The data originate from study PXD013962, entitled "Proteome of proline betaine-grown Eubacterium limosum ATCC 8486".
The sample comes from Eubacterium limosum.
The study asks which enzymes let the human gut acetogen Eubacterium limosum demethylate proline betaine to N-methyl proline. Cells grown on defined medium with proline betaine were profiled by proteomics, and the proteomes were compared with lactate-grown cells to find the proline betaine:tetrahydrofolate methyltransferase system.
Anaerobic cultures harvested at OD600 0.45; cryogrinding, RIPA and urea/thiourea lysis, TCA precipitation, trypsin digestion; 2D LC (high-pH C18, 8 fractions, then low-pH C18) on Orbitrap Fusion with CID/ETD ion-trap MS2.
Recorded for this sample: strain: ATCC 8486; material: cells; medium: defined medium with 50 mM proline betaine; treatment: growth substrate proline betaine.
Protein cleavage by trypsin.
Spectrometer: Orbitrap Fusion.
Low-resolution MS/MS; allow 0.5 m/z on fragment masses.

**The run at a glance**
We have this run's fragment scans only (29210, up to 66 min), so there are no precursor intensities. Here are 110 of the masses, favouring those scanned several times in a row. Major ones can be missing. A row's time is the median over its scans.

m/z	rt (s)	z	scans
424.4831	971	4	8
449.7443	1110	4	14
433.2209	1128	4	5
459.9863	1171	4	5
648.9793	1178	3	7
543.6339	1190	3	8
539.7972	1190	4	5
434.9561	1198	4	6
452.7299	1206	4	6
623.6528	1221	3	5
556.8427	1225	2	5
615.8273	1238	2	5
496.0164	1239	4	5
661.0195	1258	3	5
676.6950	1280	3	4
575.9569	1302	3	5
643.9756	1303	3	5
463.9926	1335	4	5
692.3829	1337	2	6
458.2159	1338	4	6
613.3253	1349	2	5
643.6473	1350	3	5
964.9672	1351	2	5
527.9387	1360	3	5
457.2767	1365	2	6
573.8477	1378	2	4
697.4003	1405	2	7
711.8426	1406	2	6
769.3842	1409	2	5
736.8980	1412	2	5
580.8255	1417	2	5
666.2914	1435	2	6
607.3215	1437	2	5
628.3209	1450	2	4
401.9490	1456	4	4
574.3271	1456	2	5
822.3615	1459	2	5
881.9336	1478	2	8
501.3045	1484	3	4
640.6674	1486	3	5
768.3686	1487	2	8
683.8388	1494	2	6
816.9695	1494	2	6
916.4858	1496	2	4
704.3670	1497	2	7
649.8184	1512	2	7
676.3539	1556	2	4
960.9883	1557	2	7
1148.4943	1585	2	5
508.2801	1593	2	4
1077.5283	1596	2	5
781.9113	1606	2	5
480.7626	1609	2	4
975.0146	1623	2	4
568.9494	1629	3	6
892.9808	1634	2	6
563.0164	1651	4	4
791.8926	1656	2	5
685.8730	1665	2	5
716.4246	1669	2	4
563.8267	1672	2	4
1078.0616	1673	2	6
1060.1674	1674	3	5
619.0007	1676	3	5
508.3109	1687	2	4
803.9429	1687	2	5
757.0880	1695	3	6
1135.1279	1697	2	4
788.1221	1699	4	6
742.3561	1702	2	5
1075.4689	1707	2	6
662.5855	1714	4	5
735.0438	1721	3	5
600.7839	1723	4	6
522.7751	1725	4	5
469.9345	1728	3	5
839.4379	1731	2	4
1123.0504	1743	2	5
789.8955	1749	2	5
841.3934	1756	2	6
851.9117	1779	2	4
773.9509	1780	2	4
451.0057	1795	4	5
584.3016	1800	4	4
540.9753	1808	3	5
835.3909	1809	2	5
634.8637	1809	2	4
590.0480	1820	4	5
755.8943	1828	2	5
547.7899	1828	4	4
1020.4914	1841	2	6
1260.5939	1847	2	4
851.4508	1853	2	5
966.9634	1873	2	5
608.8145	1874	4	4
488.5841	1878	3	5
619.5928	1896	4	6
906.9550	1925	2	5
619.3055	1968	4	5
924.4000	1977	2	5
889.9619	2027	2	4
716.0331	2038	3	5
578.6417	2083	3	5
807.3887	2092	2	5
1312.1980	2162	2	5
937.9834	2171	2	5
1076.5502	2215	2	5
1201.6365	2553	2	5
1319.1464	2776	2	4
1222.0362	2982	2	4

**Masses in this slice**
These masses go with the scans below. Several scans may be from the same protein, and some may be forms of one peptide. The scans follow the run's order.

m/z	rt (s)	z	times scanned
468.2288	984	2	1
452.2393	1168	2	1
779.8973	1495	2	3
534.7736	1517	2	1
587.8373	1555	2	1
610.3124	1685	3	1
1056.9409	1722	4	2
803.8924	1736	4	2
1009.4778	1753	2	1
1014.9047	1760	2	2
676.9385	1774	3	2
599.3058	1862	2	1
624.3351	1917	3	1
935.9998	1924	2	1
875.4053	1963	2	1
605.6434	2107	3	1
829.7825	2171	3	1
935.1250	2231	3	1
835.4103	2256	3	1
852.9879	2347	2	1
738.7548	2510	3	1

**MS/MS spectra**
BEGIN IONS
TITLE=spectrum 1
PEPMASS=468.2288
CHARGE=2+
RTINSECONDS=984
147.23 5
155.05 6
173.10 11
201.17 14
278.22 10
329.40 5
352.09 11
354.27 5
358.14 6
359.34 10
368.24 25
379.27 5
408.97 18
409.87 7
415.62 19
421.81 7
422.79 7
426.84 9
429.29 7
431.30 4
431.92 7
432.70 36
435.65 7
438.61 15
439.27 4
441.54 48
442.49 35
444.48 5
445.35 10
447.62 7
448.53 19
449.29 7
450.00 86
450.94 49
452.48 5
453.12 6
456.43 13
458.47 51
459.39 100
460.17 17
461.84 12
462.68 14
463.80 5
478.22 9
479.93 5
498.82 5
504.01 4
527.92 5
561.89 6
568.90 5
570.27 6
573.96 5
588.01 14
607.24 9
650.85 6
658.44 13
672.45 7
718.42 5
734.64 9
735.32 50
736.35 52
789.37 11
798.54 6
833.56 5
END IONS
Candidate sequences:
#1 AEQETVMK (confidence 99%)
Source protein: DNA polymerase I (polA, A0AAC9W3V8)
Fragment assignments: 147.23 -> y1, 278.22 -> y2, 478.22 -> y4, 607.24 -> y5, 735.32 -> y6, 368.24 -> y6++, 432.70 -> y7++, 201.17 -> b2, 329.40 -> b3, 458.47 -> b4, 658.44 -> b6, 789.37 -> b7, 718.42 -> y6-NH3, 173.10 -> a2, 359.34 -> y3-H2O or y6-H2O++, 459.39 -> precursor-H2O++

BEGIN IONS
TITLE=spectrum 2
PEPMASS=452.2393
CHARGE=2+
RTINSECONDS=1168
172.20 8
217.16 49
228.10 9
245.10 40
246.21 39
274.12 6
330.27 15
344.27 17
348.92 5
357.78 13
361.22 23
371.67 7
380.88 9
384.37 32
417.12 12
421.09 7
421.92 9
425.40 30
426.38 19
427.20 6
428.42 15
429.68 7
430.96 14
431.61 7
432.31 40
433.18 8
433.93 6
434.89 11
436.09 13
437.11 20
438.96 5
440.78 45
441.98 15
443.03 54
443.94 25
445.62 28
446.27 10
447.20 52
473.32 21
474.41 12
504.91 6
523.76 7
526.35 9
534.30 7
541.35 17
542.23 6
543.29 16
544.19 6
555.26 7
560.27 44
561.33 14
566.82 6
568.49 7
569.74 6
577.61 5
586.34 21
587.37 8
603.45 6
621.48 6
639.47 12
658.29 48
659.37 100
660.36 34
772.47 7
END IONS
Candidate sequences:
#1 MLVQAGER (confidence 85%)
#2 none of these (confidence 15%)
Source protein: DNA polymerase I (polA, A0AAC9W3V8)
Fragment assignments: 361.22 -> y3, 432.31 -> y4, 560.27 -> y5, 659.37 -> y6, 330.27 -> y6++, 772.47 -> y7, 245.10 -> b2, 344.27 -> b3, 543.29 -> b5, 526.35 -> b5-NH3, 217.16 -> a2, 443.03 -> precursor-H2O++, 433.18 -> y4 iso1, 544.19 -> b5 iso1, 561.33 -> y5 iso1, 660.36 -> y6 iso1

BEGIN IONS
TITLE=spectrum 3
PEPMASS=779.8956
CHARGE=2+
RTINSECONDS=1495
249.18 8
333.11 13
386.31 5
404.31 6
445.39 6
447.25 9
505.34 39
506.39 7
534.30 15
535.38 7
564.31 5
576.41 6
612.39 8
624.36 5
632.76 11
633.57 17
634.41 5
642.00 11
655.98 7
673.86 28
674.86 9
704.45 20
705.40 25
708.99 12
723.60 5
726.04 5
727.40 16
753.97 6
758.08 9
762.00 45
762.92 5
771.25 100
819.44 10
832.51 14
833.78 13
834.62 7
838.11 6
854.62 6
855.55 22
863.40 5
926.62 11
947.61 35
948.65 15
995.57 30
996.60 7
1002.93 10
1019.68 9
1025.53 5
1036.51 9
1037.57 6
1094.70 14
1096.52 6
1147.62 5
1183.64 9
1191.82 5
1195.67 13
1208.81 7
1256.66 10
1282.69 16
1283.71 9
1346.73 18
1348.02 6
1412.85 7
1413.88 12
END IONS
Candidate sequences:
#1 IYSTFNQTVTATGR (confidence 99%)
Source protein: DNA polymerase I (polA, A0AAC9W3V8)
Fragment assignments: 333.11 -> y3, 404.31 -> y4, 505.34 -> y5, 705.40 -> y7, 947.61 -> y9, 1094.70 -> y10, 1195.67 -> y11, 1282.69 -> y12, 642.00 -> y12++, 723.60 -> y13++, 612.39 -> b5, 854.62 -> b7, 386.31 -> y4-H2O, 447.25 -> b4-H2O, 1036.51 -> b9-H2O, 1208.81 -> b11-H2O, 249.18 -> a2, 771.25 -> precursor-H2O++, 506.39 -> y5 iso1, 948.65 -> y9 iso1, 1283.71 -> y12 iso1

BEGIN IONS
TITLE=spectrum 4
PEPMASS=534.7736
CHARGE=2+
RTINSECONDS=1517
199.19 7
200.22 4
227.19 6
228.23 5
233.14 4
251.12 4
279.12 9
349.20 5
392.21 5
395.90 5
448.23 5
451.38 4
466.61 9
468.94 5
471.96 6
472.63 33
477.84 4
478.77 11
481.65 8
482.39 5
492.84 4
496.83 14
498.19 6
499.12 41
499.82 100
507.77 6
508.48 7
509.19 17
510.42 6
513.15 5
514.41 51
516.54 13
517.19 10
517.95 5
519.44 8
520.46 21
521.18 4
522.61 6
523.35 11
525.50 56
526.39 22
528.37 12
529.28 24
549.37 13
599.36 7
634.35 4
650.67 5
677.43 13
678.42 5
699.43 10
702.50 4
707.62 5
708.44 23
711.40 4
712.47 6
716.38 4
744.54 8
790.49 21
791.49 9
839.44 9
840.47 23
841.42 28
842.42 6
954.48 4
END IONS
Candidate sequences:
#1 YDLQTVAMK (confidence 99%)
Source protein: DNA polymerase I (polA, A0AAC9W3V8)
Fragment assignments: 349.20 -> y3, 448.23 -> y4, 549.37 -> y5, 677.43 -> y6, 790.49 -> y7, 395.90 -> y7++, 279.12 -> b2, 392.21 -> b3, 791.49 -> b7, 702.50 -> b6-H2O, 251.12 -> a2, 525.50 -> precursor-H2O++, 678.42 -> y6 iso1

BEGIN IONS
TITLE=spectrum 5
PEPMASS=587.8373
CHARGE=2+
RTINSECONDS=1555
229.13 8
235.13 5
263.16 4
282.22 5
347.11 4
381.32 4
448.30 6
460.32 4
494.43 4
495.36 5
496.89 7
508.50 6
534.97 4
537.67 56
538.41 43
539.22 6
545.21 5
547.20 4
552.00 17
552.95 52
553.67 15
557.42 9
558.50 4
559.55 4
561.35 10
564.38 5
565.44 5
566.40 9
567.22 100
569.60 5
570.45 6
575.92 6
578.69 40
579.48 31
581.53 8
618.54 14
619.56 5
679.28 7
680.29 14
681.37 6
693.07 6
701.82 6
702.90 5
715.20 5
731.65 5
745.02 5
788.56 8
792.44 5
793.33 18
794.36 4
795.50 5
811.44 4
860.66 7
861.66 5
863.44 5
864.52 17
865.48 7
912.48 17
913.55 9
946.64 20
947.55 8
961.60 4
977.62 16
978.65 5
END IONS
Candidate sequences:
#1 VEGTGLGLSITK (confidence 99%)
Source protein: Stage 0 sporulation protein A homolog (PTZ04_00760, A0ABT5UJ64)
Fragment assignments: 448.30 -> y4, 561.35 -> y5, 618.54 -> y6, 731.65 -> y7, 788.56 -> y8, 946.64 -> y10, 538.41 -> y11++, 229.13 -> b2, 557.42 -> b6, 578.69 -> precursor-H2O++, 558.50 -> b6 iso1, 619.56 -> y6 iso1, 947.55 -> y10 iso1

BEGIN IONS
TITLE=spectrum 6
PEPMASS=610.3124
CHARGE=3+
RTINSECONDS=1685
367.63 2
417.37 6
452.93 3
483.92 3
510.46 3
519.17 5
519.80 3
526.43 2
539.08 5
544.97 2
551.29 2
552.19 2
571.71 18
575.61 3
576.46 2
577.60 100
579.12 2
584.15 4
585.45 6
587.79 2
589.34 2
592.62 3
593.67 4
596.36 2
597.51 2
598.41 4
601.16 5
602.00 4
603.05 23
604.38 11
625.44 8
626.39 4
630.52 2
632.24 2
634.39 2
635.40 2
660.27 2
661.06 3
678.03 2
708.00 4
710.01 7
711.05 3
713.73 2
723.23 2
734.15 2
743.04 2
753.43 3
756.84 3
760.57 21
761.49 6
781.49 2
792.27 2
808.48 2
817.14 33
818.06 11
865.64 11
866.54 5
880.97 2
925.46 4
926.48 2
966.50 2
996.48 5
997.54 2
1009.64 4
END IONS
Candidate sequences:
#1 VPLTVDAHAGDSWYAVK (confidence 99%)
Source protein: DNA polymerase I (polA, A0AAC9W3V8)
Fragment assignments: 753.43 -> y6, 925.46 -> y8, 996.48 -> y9, 603.05 -> y11++, 660.27 -> y12++, 710.01 -> y13++, 760.57 -> y14++, 817.14 -> y15++, 865.64 -> y16++, 577.60 -> y16+++, 510.46 -> b5, 625.44 -> b6, 417.37 -> b8++, 452.93 -> b9++, 571.71 -> y16-H2O+++ or y16-NH3+++, 604.38 -> precursor-H2O+++, 626.39 -> b6 iso1, 926.48 -> y8 iso1, 997.54 -> y9 iso1

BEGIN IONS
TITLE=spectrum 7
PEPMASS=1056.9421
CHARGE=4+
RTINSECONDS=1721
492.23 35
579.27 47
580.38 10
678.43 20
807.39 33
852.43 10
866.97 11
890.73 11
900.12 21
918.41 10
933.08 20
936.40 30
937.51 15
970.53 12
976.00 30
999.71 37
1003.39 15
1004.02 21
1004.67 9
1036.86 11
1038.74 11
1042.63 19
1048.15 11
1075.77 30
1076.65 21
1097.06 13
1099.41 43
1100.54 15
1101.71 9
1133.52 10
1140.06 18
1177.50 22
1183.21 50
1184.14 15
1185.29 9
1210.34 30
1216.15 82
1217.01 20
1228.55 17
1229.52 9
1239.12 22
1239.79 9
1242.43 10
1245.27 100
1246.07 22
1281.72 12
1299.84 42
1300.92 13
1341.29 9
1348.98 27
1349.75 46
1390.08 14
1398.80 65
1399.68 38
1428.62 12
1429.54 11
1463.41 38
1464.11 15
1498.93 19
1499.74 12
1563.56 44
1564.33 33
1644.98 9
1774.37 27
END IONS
Candidate sequences:
#1 MYEQTAQEQTAEQQSADQKGDDDVVEAEYEEVSDDDK isolated at M+1 (confidence 85%)
#2 none of these (confidence 15%)
Source protein: Chaperone protein DnaK (dnaK, A0AAC9QTZ0)
Fragment assignments: 492.23 -> y4, 579.27 -> y5, 678.43 -> y6, 807.39 -> y7, 936.40 -> y8, 1099.41 -> y9, 1228.55 -> y10, 1428.62 -> y12, 852.43 -> b7, 1281.72 -> b11, 1242.43 -> b22++, 1299.84 -> b23++, 1348.98 -> b24++, 1398.80 -> b25++, 1463.41 -> b26++, 1563.56 -> b28++, 1644.98 -> b29++, 918.41 -> y8-H2O, 1390.08 -> b25-NH3++ or b25-H2O++, 1498.93 -> b27++ or y27-H2O++, 580.38 -> y5 iso1, 937.51 -> y8 iso1, 1100.54 -> y9 iso1, 1229.52 -> y10 iso1, 1429.54 -> y12 iso1

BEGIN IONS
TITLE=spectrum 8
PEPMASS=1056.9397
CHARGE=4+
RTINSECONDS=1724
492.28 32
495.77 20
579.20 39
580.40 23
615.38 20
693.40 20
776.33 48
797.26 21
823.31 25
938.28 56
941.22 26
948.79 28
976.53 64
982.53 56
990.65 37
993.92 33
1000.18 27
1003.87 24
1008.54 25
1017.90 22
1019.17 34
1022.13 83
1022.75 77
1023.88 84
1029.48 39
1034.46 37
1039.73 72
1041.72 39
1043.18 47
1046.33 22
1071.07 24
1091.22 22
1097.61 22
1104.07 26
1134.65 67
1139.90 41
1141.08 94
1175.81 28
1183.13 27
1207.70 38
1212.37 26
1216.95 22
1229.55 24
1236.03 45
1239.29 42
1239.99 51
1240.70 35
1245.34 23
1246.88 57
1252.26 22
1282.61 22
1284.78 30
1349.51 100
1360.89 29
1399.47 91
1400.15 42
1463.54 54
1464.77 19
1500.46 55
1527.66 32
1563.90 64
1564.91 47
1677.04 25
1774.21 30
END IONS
Candidate sequences:
#1 MYEQTAQ(+0.98)EQTAEQQSADQKGDDDVVEAEYEEVSDDDK (confidence 20%)
#2 MYEQ(+0.98)TAQEQTAEQQSADQKGDDDVVEAEYEEVSDDDK (confidence 20%)
#3 MYEQTAQEQTAEQ(+0.98)QSADQKGDDDVVEAEYEEVSDDDK (confidence 10%)
#4 MYEQTAQEQ(+0.98)TAEQQSADQKGDDDVVEAEYEEVSDDDK (confidence 10%)
#5 none of these (confidence 40%)
Positional isomers that this scan does not fully resolve.
Source protein: Chaperone protein DnaK (dnaK, A0AAC9QTZ0), if the peptide is right
Fragment assignments for the leading candidate: 492.28 -> y4, 579.20 -> y5, 1527.66 -> y13, 1236.03 -> y22++, 982.53 -> b8, 1282.61 -> b11, 1349.51 -> b24++, 1399.47 -> b25++, 1463.54 -> b26++, 1563.90 -> b28++, 1774.21 -> b31++

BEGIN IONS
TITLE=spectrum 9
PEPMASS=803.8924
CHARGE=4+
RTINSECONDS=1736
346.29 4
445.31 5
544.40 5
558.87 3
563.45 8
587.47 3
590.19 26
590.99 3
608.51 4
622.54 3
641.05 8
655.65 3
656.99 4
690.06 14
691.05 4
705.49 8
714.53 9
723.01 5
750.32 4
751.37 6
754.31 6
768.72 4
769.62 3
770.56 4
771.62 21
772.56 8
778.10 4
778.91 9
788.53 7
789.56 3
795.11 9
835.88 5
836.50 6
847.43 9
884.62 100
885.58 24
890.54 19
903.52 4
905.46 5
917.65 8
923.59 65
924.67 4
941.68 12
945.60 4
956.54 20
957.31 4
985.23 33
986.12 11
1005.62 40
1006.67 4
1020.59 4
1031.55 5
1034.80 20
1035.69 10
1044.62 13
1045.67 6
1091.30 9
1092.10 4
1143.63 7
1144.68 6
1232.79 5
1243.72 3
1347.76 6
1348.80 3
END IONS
Candidate sequences:
#1 LGSSVLSQWADVGIAATENSGIDHMNIDPSK (confidence 90%)
#2 TPFVVEDDKIVSNPEYGATMINTEKEER isolated at M+1 (confidence 5%)
Different peptides fit this precursor.
Source protein: Clostridial hydrophobic W (ELLFYP34_00627, A0A6N3GQ88)
Fragment assignments for the leading candidate: 714.53 -> y13++, 1034.80 -> y20++, 1243.72 -> b12, 754.31 -> b8-H2O, 884.62 -> b18-H2O++, 778.91 -> y14++ or b16++, 941.68 -> b19-H2O++ or y8, 985.23 -> b20-H2O++ or y19++

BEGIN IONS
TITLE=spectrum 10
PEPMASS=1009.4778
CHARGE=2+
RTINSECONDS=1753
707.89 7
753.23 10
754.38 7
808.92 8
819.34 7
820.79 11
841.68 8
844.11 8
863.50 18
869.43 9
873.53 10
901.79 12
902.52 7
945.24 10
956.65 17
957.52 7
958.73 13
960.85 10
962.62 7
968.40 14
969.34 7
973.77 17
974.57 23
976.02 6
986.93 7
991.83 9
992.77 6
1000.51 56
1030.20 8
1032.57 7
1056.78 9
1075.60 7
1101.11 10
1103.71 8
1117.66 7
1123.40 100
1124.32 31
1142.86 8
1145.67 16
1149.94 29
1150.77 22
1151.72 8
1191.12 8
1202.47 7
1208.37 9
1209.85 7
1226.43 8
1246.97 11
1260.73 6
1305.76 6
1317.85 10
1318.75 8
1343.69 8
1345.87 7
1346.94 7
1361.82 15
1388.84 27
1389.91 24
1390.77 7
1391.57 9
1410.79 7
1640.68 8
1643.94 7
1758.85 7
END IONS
Candidate sequences:
#1 EYHNIDTLYEHIDDLK (confidence 99%)
Source protein: DNA polymerase I (polA, A0AAC9W3V8)
Fragment assignments: 869.43 -> y7, 1032.57 -> y8, 1145.67 -> y9, 1246.97 -> y10, 1361.82 -> y11, 863.50 -> y14++, 945.24 -> y15++, 873.53 -> b7, 1643.94 -> b13, 1758.85 -> b14, 1343.69 -> y11-H2O, 1260.73 -> b10-H2O, 1000.51 -> precursor-H2O++

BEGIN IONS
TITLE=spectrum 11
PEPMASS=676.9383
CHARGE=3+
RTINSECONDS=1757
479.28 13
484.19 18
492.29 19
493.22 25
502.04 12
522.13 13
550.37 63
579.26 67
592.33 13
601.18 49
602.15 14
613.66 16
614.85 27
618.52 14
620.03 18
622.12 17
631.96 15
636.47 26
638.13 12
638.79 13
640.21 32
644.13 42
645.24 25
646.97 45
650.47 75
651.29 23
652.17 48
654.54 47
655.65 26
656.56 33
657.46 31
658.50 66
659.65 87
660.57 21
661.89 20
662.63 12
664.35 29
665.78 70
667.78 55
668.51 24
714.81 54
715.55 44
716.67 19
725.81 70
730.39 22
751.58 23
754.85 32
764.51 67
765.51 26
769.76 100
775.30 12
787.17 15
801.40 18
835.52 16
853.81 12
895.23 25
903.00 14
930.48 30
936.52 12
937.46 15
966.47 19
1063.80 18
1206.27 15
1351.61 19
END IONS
Candidate sequences:
#1 GDDDVVEAEYEEVSDDDK (confidence 99%)
Source protein: Chaperone protein DnaK (dnaK, A0AAC9QTZ0)
Fragment assignments: 492.29 -> y4, 579.26 -> y5, 936.52 -> y8, 550.37 -> y9++, 614.85 -> y10++, 650.47 -> y11++, 714.81 -> y12++, 764.51 -> y13++, 502.04 -> b5, 601.18 -> b6, 730.39 -> b7, 801.40 -> b8, 930.48 -> b9, 1351.61 -> b12, 725.81 -> b13++, 769.76 -> b14++, 484.19 -> b5-H2O, 602.15 -> b6 iso1

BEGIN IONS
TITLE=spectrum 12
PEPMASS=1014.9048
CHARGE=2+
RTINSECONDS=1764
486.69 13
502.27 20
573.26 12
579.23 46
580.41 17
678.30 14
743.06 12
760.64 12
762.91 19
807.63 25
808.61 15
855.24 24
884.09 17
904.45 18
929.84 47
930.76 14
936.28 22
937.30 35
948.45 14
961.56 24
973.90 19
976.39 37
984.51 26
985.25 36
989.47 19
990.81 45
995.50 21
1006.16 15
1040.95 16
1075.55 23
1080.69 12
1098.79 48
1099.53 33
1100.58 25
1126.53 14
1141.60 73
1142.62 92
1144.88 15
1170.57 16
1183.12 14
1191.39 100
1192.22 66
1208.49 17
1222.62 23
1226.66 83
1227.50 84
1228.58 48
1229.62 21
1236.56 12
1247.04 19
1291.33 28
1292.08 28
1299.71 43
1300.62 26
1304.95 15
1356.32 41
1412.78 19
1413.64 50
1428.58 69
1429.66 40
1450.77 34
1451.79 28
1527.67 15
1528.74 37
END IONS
The same neutral mass as scan 11, at another charge and at about the same time. The peaks in common include scan 11's b5, y5 and y8.
Candidate sequences:
#1 GDDDVVEAEYEEVSDDDK (confidence 99%)
Source protein: Chaperone protein DnaK (dnaK, A0AAC9QTZ0)
Fragment assignments: 579.23 -> y5, 678.30 -> y6, 807.63 -> y7, 936.28 -> y8, 1099.53 -> y9, 1228.58 -> y10, 1299.71 -> y11, 1428.58 -> y12, 1527.67 -> y13, 502.27 -> b5, 1222.62 -> b11, 1450.77 -> b13, 1075.55 -> b10-H2O, 573.26 -> a6, 1006.16 -> precursor-H2O++, 580.41 -> y5 iso1, 808.61 -> y7 iso1, 1100.58 -> y9 iso1, 1229.62 -> y10 iso1, 1300.62 -> y11 iso1, 1429.66 -> y12 iso1, 1451.79 -> b13 iso1

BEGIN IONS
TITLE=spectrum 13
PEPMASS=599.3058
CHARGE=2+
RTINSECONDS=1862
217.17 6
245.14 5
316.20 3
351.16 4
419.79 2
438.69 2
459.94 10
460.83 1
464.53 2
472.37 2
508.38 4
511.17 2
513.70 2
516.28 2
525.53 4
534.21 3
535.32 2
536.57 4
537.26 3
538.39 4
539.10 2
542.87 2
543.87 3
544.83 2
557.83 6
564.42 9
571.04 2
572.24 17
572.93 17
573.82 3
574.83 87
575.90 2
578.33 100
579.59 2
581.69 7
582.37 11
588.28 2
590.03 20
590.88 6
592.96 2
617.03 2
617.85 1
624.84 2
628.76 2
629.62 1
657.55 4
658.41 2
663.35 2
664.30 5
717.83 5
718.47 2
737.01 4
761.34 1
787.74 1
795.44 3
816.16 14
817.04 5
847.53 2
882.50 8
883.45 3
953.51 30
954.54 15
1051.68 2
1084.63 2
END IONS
Candidate sequences:
#1 IMASMEALGFK (confidence 99%)
Source protein: DNA polymerase I (polA, A0AAC9W3V8)
Fragment assignments: 351.16 -> y3, 664.30 -> y6, 795.44 -> y7, 882.50 -> y8, 953.51 -> y9, 245.14 -> b2, 316.20 -> b3, 534.21 -> b5, 663.35 -> b6, 217.17 -> a2, 590.03 -> precursor-H2O++, 883.45 -> y8 iso1, 954.54 -> y9 iso1

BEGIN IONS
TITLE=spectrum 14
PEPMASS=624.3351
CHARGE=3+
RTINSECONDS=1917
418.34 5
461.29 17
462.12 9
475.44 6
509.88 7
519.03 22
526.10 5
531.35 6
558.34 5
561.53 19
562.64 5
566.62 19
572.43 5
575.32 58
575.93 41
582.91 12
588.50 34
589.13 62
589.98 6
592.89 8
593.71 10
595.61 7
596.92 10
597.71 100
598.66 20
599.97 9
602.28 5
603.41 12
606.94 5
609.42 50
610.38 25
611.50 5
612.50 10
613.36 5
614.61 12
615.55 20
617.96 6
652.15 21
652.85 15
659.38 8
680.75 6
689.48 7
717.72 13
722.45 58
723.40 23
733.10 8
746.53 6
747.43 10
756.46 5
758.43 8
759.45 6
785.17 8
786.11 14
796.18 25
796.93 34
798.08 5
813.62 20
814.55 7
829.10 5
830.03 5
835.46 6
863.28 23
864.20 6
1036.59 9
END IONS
Candidate sequences:
#1 VLAHLSGDENLIDTFVK (confidence 99%)
Source protein: DNA polymerase I (polA, A0AAC9W3V8)
Fragment assignments: 609.42 -> y5, 722.45 -> y6, 835.46 -> y7, 475.44 -> y8++, 597.71 -> y10++, 830.03 -> y15++, 1036.59 -> b10, 519.03 -> b10++, 575.32 -> b11++, 689.48 -> b13++, 813.62 -> b15++, 863.28 -> b16++, 588.50 -> y10-H2O++, 603.41 -> b6-H2O, 610.38 -> y5 iso1, 723.40 -> y6 iso1

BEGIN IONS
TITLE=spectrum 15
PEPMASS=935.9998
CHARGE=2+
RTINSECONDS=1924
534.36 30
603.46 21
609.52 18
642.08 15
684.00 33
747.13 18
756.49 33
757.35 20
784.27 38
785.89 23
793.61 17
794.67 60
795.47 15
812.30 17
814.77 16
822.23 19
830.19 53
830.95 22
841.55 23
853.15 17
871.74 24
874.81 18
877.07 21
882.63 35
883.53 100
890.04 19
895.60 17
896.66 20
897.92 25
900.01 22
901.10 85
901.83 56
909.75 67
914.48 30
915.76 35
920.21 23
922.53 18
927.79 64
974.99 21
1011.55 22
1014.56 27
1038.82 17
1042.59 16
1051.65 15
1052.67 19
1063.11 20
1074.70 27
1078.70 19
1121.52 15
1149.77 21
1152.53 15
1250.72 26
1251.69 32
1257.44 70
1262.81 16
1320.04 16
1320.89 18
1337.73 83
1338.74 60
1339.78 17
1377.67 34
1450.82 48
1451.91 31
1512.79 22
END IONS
Candidate sequences:
#1 VLAHLSGDENLIDTFVK (confidence 99%)
Source protein: DNA polymerase I (polA, A0AAC9W3V8)
Fragment assignments: 609.52 -> y5, 1078.70 -> y9, 1250.72 -> y11, 1337.73 -> y12, 1450.82 -> y13, 794.67 -> y14++, 830.19 -> y15++, 534.36 -> b5, 793.61 -> b8, 922.53 -> b9, 1149.77 -> b11, 1262.81 -> b12, 1377.67 -> b13, 603.46 -> b6-H2O, 1338.74 -> y12 iso1, 1451.91 -> y13 iso1

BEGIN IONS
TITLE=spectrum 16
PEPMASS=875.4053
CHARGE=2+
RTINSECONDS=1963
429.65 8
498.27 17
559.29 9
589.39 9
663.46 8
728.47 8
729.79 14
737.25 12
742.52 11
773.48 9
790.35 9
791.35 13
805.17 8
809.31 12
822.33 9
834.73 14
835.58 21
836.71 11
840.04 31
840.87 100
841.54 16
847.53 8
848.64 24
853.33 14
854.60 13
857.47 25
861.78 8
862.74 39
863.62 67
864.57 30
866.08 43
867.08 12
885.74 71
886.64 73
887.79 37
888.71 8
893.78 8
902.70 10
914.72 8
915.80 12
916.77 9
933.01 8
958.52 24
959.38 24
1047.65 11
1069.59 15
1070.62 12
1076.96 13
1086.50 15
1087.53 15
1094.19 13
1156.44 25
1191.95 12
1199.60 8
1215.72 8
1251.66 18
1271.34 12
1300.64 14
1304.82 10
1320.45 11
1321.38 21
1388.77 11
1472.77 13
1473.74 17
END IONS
Candidate sequences:
#1 YLGDTIQSEEDFFGK isolated at M+1 (confidence 99%)
Source protein: DNA polymerase I (polA, A0AAC9W3V8)
Fragment assignments: 498.27 -> y4, 958.52 -> y8, 1086.50 -> y9, 1199.60 -> y10, 1300.64 -> y11, 1472.77 -> y13, 663.46 -> b6, 791.35 -> b7, 1251.66 -> b11, 773.48 -> b7-H2O, 866.08 -> precursor-H2O++

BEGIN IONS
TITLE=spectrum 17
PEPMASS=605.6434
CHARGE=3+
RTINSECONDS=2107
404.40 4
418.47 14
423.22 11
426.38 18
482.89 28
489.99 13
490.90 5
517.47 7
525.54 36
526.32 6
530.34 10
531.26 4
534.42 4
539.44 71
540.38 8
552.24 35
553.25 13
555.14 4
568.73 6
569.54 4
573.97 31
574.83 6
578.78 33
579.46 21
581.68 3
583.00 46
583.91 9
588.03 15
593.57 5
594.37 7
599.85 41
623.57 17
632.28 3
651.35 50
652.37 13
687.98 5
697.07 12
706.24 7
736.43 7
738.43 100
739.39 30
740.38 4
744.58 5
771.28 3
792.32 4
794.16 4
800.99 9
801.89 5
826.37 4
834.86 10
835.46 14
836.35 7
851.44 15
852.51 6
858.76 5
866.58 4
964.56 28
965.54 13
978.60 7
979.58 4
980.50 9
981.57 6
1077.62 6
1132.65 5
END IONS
Candidate sequences:
#1 VDIHQLEELSVEFEK (confidence 99%)
Source protein: DNA polymerase I (polA, A0AAC9W3V8)
Fragment assignments: 423.22 -> y3, 552.24 -> y4, 651.35 -> y5, 738.43 -> y6, 851.44 -> y7, 426.38 -> y7++, 980.50 -> y8, 744.58 -> y12++, 800.99 -> y13++, 835.46 -> b7, 418.47 -> b7++, 964.56 -> b8, 482.89 -> b8++, 1077.62 -> b9, 539.44 -> b9++, 583.00 -> b10++, 632.28 -> b11++, 697.07 -> b12++, 834.86 -> b14++, 530.34 -> b9-H2O++, 573.97 -> b10-H2O++, 623.57 -> b11-H2O++, 599.85 -> precursor-H2O+++, 553.25 -> y4 iso1, 652.37 -> y5 iso1, 739.39 -> y6 iso1, 836.35 -> b7 iso1, 852.51 -> y7 iso1, 965.54 -> b8 iso1, 981.57 -> y8 iso1

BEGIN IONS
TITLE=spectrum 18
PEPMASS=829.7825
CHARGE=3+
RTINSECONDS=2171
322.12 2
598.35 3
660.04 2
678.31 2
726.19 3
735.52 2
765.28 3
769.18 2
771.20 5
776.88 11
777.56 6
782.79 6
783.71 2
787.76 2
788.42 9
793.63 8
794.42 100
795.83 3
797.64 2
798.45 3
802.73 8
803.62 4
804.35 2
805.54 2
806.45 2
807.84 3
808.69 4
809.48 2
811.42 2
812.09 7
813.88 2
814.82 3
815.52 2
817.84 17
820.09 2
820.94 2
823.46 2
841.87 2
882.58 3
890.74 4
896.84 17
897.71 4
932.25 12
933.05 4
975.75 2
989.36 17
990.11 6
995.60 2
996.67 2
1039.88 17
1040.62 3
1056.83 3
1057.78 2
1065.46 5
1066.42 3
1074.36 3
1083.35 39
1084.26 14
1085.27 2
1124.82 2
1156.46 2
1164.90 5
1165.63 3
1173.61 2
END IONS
Candidate sequences:
#1 TGYSTNAEVLDQLVLFHPIIQK isolated at M+1 (confidence 99%)
Source protein: DNA polymerase I (polA, A0AAC9W3V8)
Fragment assignments: 598.35 -> y5, 735.52 -> y6, 882.58 -> y7, 995.60 -> y8, 726.19 -> y12++, 896.84 -> y15++, 932.25 -> y16++, 989.36 -> y17++, 1039.88 -> y18++, 1083.35 -> y19++, 1164.90 -> y20++, 776.88 -> y20+++, 802.73 -> b15++

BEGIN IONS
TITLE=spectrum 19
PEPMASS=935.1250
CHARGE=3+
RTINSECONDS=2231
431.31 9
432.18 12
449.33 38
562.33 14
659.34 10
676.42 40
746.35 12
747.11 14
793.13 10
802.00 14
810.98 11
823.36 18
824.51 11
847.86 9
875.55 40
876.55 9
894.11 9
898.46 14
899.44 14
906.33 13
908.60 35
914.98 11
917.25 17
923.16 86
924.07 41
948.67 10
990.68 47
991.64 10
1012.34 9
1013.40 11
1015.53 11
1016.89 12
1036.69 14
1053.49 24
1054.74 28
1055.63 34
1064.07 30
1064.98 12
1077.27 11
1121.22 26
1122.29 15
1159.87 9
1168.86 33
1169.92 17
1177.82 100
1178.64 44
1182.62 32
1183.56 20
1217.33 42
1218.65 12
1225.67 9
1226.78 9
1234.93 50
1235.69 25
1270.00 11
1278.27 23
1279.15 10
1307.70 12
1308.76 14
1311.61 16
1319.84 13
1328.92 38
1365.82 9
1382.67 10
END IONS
Candidate sequences:
#1 KIETLTSEIYELAEEDDFNINSTK isolated at M+1 (confidence 99%)
Source protein: DNA polymerase I (polA, A0AAC9W3V8)
Fragment assignments: 449.33 -> y4, 562.33 -> y5, 676.42 -> y6, 823.36 -> y7, 1053.49 -> y9, 1182.62 -> y10, 1311.61 -> y11, 1382.67 -> y12, 1307.70 -> b11, 746.35 -> b13++, 810.98 -> b14++, 875.55 -> b15++, 990.68 -> b17++, 1064.07 -> b18++, 1121.22 -> b19++, 1177.82 -> b20++, 1234.93 -> b21++, 1278.27 -> b22++, 1328.92 -> b23++, 659.34 -> y6-NH3, 802.00 -> b14-H2O++, 1225.67 -> b21-H2O++, 1319.84 -> b23-H2O++, 1015.53 -> y17++ or b9, 824.51 -> y7 iso1, 1183.56 -> y10 iso1

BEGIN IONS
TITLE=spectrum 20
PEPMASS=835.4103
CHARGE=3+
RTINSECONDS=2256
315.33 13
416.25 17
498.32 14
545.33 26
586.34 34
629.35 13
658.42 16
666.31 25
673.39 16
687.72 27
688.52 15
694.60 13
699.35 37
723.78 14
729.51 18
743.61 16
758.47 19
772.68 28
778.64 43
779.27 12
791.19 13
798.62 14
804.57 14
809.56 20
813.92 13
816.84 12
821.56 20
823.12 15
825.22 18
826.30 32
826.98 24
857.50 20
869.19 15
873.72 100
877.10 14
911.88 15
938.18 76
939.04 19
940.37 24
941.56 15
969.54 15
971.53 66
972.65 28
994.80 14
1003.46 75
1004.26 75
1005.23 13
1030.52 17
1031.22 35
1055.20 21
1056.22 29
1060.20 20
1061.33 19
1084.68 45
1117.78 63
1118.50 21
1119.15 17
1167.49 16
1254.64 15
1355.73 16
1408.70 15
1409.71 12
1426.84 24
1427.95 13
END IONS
Candidate sequences:
#1 GLVDLMEGEITAESQEHAGTIFR isolated at M+1 (confidence 90%)
Source protein: Stage 0 sporulation protein A homolog (PTZ04_00760, A0ABT5UJ64)
Fragment assignments: 673.39 -> y12++, 873.72 -> y16++, 938.18 -> y17++, 1003.46 -> y18++, 1060.20 -> y19++, 1117.78 -> y20++, 1167.49 -> y21++, 498.32 -> b5, 629.35 -> b6, 758.47 -> b7, 723.78 -> y13++ or b14++, 778.64 -> y21+++ or b15-H2O++

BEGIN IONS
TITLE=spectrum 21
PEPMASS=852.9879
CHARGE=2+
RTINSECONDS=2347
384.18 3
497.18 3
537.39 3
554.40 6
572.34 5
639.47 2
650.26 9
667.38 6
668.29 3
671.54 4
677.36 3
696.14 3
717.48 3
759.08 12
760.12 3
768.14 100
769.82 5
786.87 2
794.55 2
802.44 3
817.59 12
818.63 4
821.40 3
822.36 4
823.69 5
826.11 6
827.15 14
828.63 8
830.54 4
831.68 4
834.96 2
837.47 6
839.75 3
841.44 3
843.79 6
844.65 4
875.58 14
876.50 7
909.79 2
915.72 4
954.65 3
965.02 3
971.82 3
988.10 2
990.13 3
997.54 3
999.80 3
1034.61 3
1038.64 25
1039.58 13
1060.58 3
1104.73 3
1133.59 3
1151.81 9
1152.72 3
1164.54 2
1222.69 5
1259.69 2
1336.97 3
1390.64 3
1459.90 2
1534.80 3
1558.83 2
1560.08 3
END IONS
Candidate sequences:
#1 GIPTNAIYGFVNVLVK (confidence 99%)
Source protein: DNA polymerase I (polA, A0AAC9W3V8)
Fragment assignments: 572.34 -> y5, 671.54 -> y6, 875.58 -> y8, 1038.64 -> y9, 1151.81 -> y10, 1222.69 -> y11, 1534.80 -> y14, 768.14 -> y14++, 667.38 -> b7, 830.54 -> b8, 1034.61 -> b10, 1133.59 -> b11, 1459.90 -> b14, 1558.83 -> b15, 759.08 -> y14-H2O++, 537.39 -> b6-NH3, 650.26 -> b7-NH3, 639.47 -> a7, 802.44 -> a8, 668.29 -> b7 iso1, 876.50 -> y8 iso1, 1039.58 -> y9 iso1, 1152.72 -> y10 iso1

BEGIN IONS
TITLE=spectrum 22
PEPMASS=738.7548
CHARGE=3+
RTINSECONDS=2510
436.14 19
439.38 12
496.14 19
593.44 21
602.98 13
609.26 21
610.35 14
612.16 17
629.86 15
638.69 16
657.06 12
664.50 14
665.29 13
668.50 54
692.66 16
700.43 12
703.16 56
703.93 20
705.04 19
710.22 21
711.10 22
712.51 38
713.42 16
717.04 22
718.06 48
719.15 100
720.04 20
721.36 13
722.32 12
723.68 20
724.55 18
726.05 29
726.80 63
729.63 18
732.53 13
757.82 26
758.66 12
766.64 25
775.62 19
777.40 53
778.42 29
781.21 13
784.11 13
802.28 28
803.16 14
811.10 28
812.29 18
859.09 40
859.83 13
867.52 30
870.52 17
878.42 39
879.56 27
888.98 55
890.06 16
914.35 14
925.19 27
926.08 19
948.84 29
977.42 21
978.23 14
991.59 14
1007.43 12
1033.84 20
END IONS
Candidate sequences: no peptide assigned

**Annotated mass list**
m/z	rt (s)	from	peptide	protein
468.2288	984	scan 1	AEQETVMK	polA
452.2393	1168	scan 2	MLVQAGER	polA
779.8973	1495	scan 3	IYSTFNQTVTATGR	polA
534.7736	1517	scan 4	YDLQTVAMK	polA
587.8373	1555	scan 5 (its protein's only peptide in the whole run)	VEGTGLGLSITK	Stage 0 sporulation protein A homolog (A0ABT5UJ64) (rests on one peptide)
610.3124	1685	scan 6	VPLTVDAHAGDSWYAVK	polA
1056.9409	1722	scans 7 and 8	MYEQTAQEQTAEQQSADQKGDDDVVEAEYEEVSDDDK isolated at M+1	dnaK
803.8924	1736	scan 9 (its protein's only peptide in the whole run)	LGSSVLSQWADVGIAATENSGIDHMNIDPSK	Clostridial hydrophobic W (A0A6N3GQ88) (rests on one peptide)
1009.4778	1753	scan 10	EYHNIDTLYEHIDDLK	polA
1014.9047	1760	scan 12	GDDDVVEAEYEEVSDDDK	dnaK
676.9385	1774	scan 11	GDDDVVEAEYEEVSDDDK	dnaK
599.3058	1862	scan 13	IMASMEALGFK	polA
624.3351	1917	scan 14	VLAHLSGDENLIDTFVK	polA
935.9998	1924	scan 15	VLAHLSGDENLIDTFVK	polA
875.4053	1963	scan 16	YLGDTIQSEEDFFGK isolated at M+1	polA
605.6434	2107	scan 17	VDIHQLEELSVEFEK	polA
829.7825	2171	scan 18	TGYSTNAEVLDQLVLFHPIIQK isolated at M+1	polA
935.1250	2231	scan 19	KIETLTSEIYELAEEDDFNINSTK isolated at M+1	polA
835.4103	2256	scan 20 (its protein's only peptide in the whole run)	GLVDLMEGEITAESQEHAGTIFR isolated at M+1	Stage 0 sporulation protein A homolog (A0ABT5UJ64) (rests on one peptide)
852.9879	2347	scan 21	GIPTNAIYGFVNVLVK	polA
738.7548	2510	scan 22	not assigned	-

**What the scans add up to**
- Scans 1, 2, 3, 4, 6, 10, 13, 14, 15, 16, 17, 18, 19 and 21: 13 peptides of DNA polymerase I (polA, A0AAC9W3V8). These scans cover residues 29-44, 208-223, 413-436, 492-541, 561-582, 611-624, 670-686, 791-798, 848-855 and 869-885 of its 885 residues.
- Scans 5 and 20: 2 peptides of Stage 0 sporulation protein A homolog (PTZ04_00760, A0ABT5UJ64). These scans cover residues 1232-1266 of its 1426 residues.
- Scans 7, 11 and 12: 2 peptides of Chaperone protein DnaK (dnaK, A0AAC9QTZ0). These scans cover residues 575-611 of its 611 residues. Scan 8 may belong here too.